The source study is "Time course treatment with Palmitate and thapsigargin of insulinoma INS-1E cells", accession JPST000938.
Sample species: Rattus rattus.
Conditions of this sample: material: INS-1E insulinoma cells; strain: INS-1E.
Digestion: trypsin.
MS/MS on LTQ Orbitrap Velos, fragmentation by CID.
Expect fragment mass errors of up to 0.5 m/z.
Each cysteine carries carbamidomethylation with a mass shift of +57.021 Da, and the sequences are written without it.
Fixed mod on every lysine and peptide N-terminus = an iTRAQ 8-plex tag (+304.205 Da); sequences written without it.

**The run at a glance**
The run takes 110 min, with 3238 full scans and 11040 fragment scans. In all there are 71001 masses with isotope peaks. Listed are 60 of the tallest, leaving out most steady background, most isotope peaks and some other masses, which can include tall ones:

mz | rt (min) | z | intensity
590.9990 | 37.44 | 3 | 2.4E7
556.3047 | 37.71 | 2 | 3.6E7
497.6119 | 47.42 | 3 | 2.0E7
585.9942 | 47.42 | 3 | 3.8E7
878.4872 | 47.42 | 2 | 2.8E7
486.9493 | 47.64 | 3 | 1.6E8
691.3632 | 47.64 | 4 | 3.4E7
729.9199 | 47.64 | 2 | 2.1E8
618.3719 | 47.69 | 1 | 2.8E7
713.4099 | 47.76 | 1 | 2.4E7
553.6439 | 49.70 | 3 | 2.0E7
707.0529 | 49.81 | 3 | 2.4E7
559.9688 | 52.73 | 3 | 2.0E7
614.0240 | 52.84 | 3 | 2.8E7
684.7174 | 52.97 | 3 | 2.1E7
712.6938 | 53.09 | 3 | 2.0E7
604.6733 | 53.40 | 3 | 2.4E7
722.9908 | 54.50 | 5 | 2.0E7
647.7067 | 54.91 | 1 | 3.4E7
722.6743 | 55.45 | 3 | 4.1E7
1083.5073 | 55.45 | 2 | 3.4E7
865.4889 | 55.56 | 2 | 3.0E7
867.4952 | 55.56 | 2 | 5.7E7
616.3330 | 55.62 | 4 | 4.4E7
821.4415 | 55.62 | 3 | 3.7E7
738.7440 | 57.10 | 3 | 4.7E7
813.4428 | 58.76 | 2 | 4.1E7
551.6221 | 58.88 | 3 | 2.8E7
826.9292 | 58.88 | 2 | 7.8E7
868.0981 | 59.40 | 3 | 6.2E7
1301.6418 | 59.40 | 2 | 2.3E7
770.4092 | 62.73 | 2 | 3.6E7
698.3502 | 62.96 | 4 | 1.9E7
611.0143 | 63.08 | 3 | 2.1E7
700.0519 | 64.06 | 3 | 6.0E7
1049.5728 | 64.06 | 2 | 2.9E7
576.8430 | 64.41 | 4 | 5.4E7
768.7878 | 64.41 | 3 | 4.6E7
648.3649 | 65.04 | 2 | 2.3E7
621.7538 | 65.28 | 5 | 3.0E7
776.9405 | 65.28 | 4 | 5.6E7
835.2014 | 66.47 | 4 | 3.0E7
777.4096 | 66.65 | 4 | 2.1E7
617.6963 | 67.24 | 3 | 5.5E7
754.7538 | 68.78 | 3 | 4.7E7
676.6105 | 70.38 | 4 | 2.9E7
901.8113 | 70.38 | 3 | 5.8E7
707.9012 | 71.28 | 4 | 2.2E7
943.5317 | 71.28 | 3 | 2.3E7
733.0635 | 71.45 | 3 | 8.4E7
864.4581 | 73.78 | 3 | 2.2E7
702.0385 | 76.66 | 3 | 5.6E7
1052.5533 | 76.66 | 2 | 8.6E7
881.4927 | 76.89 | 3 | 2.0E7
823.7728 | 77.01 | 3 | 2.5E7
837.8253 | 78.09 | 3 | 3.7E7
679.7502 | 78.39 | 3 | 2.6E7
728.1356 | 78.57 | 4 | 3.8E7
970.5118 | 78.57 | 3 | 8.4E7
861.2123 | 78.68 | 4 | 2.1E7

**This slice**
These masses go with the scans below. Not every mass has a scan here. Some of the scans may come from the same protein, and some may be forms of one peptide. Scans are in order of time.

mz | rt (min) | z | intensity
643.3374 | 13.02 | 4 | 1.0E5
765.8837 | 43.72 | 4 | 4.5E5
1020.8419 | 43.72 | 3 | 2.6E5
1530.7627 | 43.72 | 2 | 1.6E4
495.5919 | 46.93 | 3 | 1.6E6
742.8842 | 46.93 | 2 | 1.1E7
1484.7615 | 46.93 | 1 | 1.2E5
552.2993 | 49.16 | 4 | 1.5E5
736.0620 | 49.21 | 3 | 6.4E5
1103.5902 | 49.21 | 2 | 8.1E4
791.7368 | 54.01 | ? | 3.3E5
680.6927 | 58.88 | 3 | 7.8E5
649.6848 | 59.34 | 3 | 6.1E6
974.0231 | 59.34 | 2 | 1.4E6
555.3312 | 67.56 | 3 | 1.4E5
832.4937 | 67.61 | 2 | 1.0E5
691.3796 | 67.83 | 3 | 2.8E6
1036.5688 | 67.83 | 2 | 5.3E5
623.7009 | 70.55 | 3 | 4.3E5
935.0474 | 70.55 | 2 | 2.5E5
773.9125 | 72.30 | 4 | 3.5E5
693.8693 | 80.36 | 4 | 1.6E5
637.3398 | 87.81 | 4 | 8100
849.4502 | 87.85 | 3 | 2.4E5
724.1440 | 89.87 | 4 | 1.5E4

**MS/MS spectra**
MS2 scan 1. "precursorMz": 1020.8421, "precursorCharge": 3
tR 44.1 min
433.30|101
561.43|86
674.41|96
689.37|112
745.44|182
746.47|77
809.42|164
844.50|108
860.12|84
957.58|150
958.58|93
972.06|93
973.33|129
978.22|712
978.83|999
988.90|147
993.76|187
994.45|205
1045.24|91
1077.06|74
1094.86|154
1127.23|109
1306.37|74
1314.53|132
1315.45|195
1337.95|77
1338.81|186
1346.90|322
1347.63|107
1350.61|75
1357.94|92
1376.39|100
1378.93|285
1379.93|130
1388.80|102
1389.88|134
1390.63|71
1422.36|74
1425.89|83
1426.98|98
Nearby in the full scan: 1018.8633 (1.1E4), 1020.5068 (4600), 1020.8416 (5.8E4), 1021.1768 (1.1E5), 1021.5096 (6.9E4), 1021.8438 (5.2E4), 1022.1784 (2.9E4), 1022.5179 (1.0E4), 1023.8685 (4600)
Peaks accounted for:
809.42 → y7
1314.53 → y19^2
433.30 → b1
561.43 → b2
689.37 → b3
1350.61 → b8
1077.06 → b12^2
Possible peptides:
  QQQQM(ox)EQEKQELVASM(ox)EEAR, probability 0.90
From: Plectin (Plec, P30427, Rattus norvegicus)

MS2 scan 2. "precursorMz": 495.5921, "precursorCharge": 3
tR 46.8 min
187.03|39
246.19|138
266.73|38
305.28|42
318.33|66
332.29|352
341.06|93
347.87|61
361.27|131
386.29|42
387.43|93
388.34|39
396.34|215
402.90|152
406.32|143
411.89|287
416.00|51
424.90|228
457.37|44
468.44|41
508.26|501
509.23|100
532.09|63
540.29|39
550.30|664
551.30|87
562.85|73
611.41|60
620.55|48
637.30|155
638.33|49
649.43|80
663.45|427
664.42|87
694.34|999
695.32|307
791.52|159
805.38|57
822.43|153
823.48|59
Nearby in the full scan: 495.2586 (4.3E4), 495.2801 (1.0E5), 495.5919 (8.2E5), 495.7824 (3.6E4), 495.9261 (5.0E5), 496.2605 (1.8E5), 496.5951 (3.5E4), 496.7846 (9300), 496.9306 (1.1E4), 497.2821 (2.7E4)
Peaks accounted for:
246.19 → y2
361.27 → y3
508.26 → y4
637.30 → y5
694.34 → y6
347.87 → y6^2
822.43 → y7
411.89 → y7^2
468.44 → y8^2
540.29 → y10^2
406.32 → b1
550.30 → b3
663.45 → b4
332.29 → b4^2
791.52 → b5
396.34 → b5^2
424.90 → b6^2
562.85 → b8^2
620.55 → b9^2
805.38 → y7-17
402.90 → y7-18^2
387.43 → b5-18^2
611.41 → b9-18^2
509.23 → y4 M+1
551.30 → b3 M+1
638.33 → y5 M+1
664.42 → b4 M+1
695.32 → y6 M+1
823.48 → y7 M+1
Possible peptides:
  TSGLQGEFDAR, probability 0.99
From: Endoplasmic reticulum metallopeptidase 1 (Ermp1, Q6UPR8, Rattus norvegicus)

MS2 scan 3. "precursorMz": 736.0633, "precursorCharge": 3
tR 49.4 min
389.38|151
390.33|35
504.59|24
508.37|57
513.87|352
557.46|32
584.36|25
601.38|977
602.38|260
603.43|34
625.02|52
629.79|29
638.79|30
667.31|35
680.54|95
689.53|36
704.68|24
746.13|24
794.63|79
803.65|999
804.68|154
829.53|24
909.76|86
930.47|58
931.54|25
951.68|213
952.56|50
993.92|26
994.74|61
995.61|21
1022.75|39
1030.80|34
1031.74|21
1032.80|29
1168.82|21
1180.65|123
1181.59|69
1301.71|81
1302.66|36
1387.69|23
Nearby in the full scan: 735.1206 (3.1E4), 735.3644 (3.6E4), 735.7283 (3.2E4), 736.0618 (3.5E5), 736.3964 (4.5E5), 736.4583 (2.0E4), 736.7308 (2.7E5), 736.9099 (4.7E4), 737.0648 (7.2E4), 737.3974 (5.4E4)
Peaks accounted for:
389.38 → y3
601.38 → y5
829.53 → y7
930.47 → y8
1180.65 → y10
513.87 → b4^2
557.46 → b5^2
689.53 → b7^2
746.13 → b8^2
803.65 → b9^2
909.76 → b11^2
584.36 → y5-17
680.54 → b7-18^2
794.63 → b9-18^2
390.33 → y3 M+1
602.38 → y5 M+1
931.54 → y8 M+1
1181.59 → y10 M+1
Possible peptides:
  SKSDSYTLDPDTLR, probability 0.99
From: RCR-type E3 ubiquitin transferase (Mycbp2, A0A8I6A2N3, Rattus norvegicus)

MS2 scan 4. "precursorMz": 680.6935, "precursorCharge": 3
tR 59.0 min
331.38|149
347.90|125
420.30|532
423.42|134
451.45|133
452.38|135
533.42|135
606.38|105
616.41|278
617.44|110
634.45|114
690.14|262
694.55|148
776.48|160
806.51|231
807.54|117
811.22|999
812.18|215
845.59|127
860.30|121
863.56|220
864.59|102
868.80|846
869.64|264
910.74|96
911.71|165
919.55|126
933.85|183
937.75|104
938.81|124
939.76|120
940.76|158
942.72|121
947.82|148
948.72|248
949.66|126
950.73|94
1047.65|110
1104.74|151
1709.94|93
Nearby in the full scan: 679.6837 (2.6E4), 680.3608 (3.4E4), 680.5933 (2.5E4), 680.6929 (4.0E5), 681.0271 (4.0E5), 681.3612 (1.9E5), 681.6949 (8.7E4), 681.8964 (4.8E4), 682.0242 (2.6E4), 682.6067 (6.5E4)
Peaks accounted for:
331.38 → y2
694.55 → y5
347.90 → y5^2
690.14 → y11^2
811.22 → y13^2
420.30 → b1
533.42 → b2
776.48 → b4
863.56 → b5
1104.74 → b7
1709.94 → b12
933.85 → b13^2
606.38 → y4-17
806.51 → y6-17
919.55 → y7-17
1047.65 → y8-17
845.59 → b5-18
634.45 → a3
807.54 → y6-17 M+1
864.59 → b5 M+1
Possible peptides:
  DLENSLQIEAYERR, probability 0.99
From: Serine/threonine-protein kinase MRCK beta (Cdc42bpb, Q7TT49, Rattus norvegicus)

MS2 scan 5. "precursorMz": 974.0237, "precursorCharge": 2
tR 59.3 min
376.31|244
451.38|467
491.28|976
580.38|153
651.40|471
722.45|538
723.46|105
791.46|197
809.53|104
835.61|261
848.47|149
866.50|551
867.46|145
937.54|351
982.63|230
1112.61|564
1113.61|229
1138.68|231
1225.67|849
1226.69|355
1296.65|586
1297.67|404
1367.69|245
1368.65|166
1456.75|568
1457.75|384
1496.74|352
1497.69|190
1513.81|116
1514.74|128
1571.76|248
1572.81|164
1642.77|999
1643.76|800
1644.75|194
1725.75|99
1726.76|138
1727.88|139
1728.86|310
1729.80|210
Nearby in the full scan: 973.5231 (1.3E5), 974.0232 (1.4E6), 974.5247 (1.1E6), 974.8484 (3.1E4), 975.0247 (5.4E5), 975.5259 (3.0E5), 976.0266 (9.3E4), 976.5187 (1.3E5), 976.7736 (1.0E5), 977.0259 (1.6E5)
Peaks accounted for:
451.38 → y1
580.38 → y2
651.40 → y3
722.45 → y4
835.61 → y5
982.63 → y6
1138.68 → y8
1225.67 → y9
1456.75 → y11
1571.76 → y12
376.31 → b1
491.28 → b2
809.53 → b5
866.50 → b6
1112.61 → b8
1367.69 → b11
1496.74 → b12
791.46 → b5-18
848.47 → b6-18
1296.65 → b10 or y10
723.46 → y4 M+1
867.46 → b6 M+1
1113.61 → b8 M+1
1226.69 → y9 M+1
1368.65 → b11 M+1
1457.75 → y11 M+1
1497.69 → b12 M+1
1572.81 → y12 M+1
Possible peptides:
  ADCASGVFLAAEK, probability 0.99
From: AP-1 complex subunit gamma (Ap1g1, A0A8I5Y697, Rattus norvegicus)

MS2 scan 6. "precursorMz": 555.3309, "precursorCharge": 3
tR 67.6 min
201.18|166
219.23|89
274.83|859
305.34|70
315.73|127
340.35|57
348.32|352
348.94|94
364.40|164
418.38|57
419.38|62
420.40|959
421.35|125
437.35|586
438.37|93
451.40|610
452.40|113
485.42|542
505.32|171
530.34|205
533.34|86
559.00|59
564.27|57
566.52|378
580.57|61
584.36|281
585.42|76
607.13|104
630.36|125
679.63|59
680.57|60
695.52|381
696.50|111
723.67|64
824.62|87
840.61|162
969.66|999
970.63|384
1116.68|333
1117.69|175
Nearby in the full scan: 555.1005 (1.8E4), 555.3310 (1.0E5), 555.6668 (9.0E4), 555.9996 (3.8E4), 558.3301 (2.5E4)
Peaks accounted for:
451.40 → y1
274.83 → y2^2
695.52 → y3
348.32 → y3^2
824.62 → y4
566.52 → y7^2
420.40 → b1
533.34 → b2
630.36 → b3
315.73 → b3^2
364.40 → b4^2
840.61 → b5
969.66 → b6
485.42 → b6^2
1116.68 → b7
559.00 → b7^2
530.34 → y2-18
505.32 → a2
421.35 → b1 M+1
452.40 → y1 M+1
696.50 → y3 M+1
970.63 → b6 M+1
1117.69 → b7 M+1
Possible peptides:
  DIPPLEFPK, probability 0.99
From: Bromodomain PHD finger transcription factor (Bptf, A0A8I5ZVH2, Rattus norvegicus)

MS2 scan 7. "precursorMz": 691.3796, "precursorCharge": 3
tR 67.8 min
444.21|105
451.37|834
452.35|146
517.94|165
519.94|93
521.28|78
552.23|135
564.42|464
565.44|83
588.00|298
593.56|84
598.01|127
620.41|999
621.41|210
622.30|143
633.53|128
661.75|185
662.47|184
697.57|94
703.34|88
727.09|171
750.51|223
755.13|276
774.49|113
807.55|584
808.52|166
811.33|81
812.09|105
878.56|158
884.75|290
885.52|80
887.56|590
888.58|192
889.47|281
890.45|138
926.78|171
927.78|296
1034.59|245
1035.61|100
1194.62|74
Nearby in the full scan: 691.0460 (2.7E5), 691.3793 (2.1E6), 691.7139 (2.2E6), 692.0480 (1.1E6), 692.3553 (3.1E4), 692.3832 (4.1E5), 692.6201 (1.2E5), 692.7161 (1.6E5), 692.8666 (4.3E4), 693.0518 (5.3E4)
Peaks accounted for:
451.37 → y1
564.42 → y2
750.51 → y4
807.55 → y5
878.56 → y6
519.94 → y7^2
593.56 → y8^2
727.09 → y11^2
521.28 → b2
620.41 → b3
774.49 → b5
887.56 → b6
1034.59 → b7
517.94 → b7^2
1194.62 → b8
598.01 → b8^2
633.53 → b9^2
661.75 → b10^2
697.57 → b11^2
755.13 → b12^2
811.33 → b13^2
452.35 → y1 M+1
565.44 → y2 M+1
621.41 → b3 M+1
808.52 → y5 M+1
888.58 → b6 M+1
1035.61 → b7 M+1
Possible peptides:
  SEVPGIFCAGADLK, probability 0.99
From: Methylglutaconyl-CoA hydratase, mitochondrial (Auh, F1LU71, Rattus norvegicus)

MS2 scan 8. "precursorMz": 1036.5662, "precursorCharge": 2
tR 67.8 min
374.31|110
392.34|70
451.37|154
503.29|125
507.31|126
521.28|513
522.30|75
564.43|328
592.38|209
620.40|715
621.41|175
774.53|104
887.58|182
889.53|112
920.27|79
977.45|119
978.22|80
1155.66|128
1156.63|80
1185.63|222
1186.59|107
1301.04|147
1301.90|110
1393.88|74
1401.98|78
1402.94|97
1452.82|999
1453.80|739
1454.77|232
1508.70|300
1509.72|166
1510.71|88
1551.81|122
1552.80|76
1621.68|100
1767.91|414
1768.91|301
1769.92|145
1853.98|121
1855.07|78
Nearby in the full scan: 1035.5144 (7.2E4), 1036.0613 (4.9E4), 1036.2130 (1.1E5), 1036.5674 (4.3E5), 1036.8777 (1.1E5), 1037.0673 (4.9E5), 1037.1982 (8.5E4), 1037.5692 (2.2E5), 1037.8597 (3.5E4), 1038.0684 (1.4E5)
Same neutral mass as scan 7, at another charge and at about the same time. Recurring here: that scan's b2, b3, b5, b6, y1 and y2.
Peaks accounted for:
451.37 → y1
564.43 → y2
1185.63 → y8
1452.82 → y11
1551.81 → y12
392.34 → b1
521.28 → b2
620.40 → b3
774.53 → b5
887.58 → b6
1393.88 → b11
1508.70 → b12
503.29 → b2-18
592.38 → a3
522.30 → b2 M+1
621.41 → b3 M+1
1186.59 → y8 M+1
1453.80 → y11 M+1
1509.72 → b12 M+1
1552.80 → y12 M+1
Possible peptides:
  SEVPGIFCAGADLK, probability 0.99
From: Methylglutaconyl-CoA hydratase, mitochondrial (Auh, F1LU71, Rattus norvegicus)

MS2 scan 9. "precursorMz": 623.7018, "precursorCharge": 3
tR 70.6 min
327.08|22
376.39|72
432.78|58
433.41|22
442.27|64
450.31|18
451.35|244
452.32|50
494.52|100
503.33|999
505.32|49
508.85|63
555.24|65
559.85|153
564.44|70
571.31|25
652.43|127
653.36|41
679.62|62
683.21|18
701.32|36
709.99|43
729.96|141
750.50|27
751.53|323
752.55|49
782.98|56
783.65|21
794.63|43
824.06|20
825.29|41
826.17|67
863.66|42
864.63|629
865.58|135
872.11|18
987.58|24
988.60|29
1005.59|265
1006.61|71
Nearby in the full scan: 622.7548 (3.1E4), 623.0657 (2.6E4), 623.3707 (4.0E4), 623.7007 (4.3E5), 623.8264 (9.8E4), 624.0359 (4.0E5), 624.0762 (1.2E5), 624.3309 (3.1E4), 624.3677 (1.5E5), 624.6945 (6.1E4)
Peaks accounted for:
451.35 → y1
564.44 → y2
794.63 → y4
1005.59 → y6
503.33 → y6^2
559.85 → y7^2
505.32 → b2
652.43 → b3
751.53 → b4
864.63 → b5
432.78 → b5^2
709.99 → b10^2
987.58 → y6-18
988.60 → y6-17
494.52 → y6-18^2
452.32 → y1 M+1
752.55 → b4 M+1
865.58 → b5 M+1
1006.61 → y6 M+1
Possible peptides:
  SIFVLPNDDLK, probability 0.99
From: Bromodomain PHD finger transcription factor (Bptf, A0A8I5ZVH2, Rattus norvegicus)

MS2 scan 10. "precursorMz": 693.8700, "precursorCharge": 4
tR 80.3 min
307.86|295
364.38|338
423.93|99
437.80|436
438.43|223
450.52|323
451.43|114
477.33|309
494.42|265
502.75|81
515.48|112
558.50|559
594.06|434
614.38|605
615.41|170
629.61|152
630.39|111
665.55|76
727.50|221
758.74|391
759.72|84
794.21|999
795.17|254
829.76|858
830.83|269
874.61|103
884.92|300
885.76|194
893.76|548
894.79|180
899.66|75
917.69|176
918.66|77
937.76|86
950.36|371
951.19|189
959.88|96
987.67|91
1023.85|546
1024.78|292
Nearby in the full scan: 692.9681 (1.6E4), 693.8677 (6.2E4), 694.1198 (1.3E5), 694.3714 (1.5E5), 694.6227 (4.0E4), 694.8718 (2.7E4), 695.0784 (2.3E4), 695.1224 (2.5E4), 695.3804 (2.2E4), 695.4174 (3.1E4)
Peaks accounted for:
515.48 → y4
899.66 → y7
450.52 → y7^2
665.55 → y11^2
758.74 → y13^2
794.21 → y14^2
829.76 → y15^2
893.76 → y16^2
950.36 → y17^2
1023.85 → y18^2
477.33 → b2
614.38 → b3
307.86 → b3^2
727.50 → b4
364.38 → b4^2
874.61 → b5
437.80 → b5^2
987.67 → b6
494.42 → b6^2
558.50 → b7^2
594.06 → b8^2
629.61 → b9^2
937.76 → b15^2
615.41 → b3 M+1
Possible peptides:
  GDHIFLQAAEGSVEDIRDIVQR, probability 0.99
From: Signal-induced proliferation-associated 1 like 3 (Sipa1l3, F1LYG2, Rattus norvegicus)

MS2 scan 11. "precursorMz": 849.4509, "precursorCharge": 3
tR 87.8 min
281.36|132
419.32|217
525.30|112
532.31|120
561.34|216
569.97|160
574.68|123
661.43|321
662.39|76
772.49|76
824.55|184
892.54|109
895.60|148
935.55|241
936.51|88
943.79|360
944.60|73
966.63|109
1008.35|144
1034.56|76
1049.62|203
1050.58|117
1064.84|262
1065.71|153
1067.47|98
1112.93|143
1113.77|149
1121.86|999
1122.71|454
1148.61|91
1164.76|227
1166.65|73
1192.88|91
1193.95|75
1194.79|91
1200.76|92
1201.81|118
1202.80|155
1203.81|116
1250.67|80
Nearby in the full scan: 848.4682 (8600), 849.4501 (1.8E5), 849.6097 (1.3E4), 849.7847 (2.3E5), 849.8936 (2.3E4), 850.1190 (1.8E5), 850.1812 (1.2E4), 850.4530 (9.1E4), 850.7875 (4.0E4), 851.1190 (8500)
Peaks accounted for:
561.34 → y4
281.36 → y4^2
569.97 → y9^2
943.79 → y16^2
1008.35 → y17^2
1064.84 → y18^2
419.32 → b1
532.31 → b2
661.43 → b3
824.55 → b4
895.60 → b5
966.63 → b6
1067.47 → b7
1166.65 → b8
772.49 → y6-17
935.55 → y7-17
1034.56 → y8-17
1250.67 → y10-17
1148.61 → b8-18
662.39 → b3 M+1
936.51 → y7-17 M+1
Possible peptides:
  NLEYAATVLESVYIDETRR, probability 0.99
From: Dual specificity calcium/calmodulin-dependent 3',5'-cyclic nucleotide phosphodiesterase 1C (Pde1c, Q63421, Rattus norvegicus)

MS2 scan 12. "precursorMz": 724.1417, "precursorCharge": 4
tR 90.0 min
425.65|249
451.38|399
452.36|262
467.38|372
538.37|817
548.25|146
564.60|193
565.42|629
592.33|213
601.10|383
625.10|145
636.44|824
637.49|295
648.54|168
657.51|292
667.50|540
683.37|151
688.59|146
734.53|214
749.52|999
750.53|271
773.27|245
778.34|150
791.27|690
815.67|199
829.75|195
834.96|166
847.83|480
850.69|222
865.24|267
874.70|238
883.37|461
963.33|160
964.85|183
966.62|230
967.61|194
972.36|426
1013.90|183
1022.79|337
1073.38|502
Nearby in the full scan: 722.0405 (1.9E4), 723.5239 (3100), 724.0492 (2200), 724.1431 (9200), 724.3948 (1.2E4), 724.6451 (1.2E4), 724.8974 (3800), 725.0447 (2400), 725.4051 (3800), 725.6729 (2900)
Peaks accounted for:
451.38 → y1
538.37 → y2
667.50 → y3
966.62 → y6
601.10 → y8^2
657.51 → y9^2
834.96 → y12^2
972.36 → y14^2
1022.79 → y15^2
1073.38 → y16^2
565.42 → b2
636.44 → b3
749.52 → b4
850.69 → b5
734.53 → b10^2
791.27 → b11^2
847.83 → b12^2
883.37 → b13^2
964.85 → b14^2
637.49 → b3 M+1
750.53 → b4 M+1
Possible peptides:
  FLAITTDCLQILAYGNQESK, probability 0.65
  FLAITTDCLQLLAYGNQESK, probability 0.35
From: Catenin beta-1 (Ctnnb1, Q9WU82, Rattus norvegicus) (or a close relative)

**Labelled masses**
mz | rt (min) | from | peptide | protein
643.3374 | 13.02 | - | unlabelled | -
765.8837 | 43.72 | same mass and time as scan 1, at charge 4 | QQQQM(ox)EQEKQELVASM(ox)EEAR | Plec
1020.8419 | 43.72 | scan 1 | QQQQM(ox)EQEKQELVASM(ox)EEAR | Plec
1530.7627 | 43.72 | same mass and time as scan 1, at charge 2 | QQQQM(ox)EQEKQELVASM(ox)EEAR | Plec
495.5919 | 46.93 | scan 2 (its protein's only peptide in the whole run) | TSGLQGEFDAR | Ermp1 (rests on one peptide)
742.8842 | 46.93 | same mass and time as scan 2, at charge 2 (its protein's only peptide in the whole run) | TSGLQGEFDAR | Ermp1 (rests on one peptide)
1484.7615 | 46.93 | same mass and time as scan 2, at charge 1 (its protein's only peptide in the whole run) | TSGLQGEFDAR | Ermp1 (rests on one peptide)
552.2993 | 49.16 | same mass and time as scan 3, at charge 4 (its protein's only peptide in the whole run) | SKSDSYTLDPDTLR | Mycbp2 (rests on one peptide)
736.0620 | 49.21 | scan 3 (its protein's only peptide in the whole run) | SKSDSYTLDPDTLR | Mycbp2 (rests on one peptide)
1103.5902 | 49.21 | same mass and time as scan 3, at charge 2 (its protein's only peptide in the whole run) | SKSDSYTLDPDTLR | Mycbp2 (rests on one peptide)
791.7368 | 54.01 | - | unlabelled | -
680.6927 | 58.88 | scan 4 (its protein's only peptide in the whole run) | DLENSLQIEAYERR | Cdc42bpb (rests on one peptide)
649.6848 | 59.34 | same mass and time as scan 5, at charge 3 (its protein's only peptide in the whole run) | ADCASGVFLAAEK | Ap1g1 (rests on one peptide)
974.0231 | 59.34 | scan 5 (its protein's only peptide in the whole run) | ADCASGVFLAAEK | Ap1g1 (rests on one peptide)
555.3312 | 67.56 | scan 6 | DIPPLEFPK | Bptf
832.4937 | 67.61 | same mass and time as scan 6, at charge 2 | DIPPLEFPK | Bptf
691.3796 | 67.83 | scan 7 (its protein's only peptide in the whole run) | SEVPGIFCAGADLK | Auh (rests on one peptide)
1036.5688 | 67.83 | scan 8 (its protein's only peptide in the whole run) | SEVPGIFCAGADLK | Auh (rests on one peptide)
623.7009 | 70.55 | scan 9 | SIFVLPNDDLK | Bptf
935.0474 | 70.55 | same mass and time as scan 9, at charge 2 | SIFVLPNDDLK | Bptf
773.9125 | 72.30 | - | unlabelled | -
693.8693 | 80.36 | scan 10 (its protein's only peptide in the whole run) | GDHIFLQAAEGSVEDIRDIVQR | Sipa1l3 (rests on one peptide)
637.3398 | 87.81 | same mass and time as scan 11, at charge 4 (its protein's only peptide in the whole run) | NLEYAATVLESVYIDETRR | Pde1c (rests on one peptide)
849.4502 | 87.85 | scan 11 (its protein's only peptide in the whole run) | NLEYAATVLESVYIDETRR | Pde1c (rests on one peptide)
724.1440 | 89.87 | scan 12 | FLAITTDCLQILAYGNQESK (I or L uncertain) | Ctnnb1 (or a close relative)

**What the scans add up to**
- Scans 6 and 9: 2 peptides of Bromodomain PHD finger transcription factor (Bptf, A0A8I5ZVH2, Rattus norvegicus). These scans cover residues 233-241 and 1856-1866 of its 3111 residues.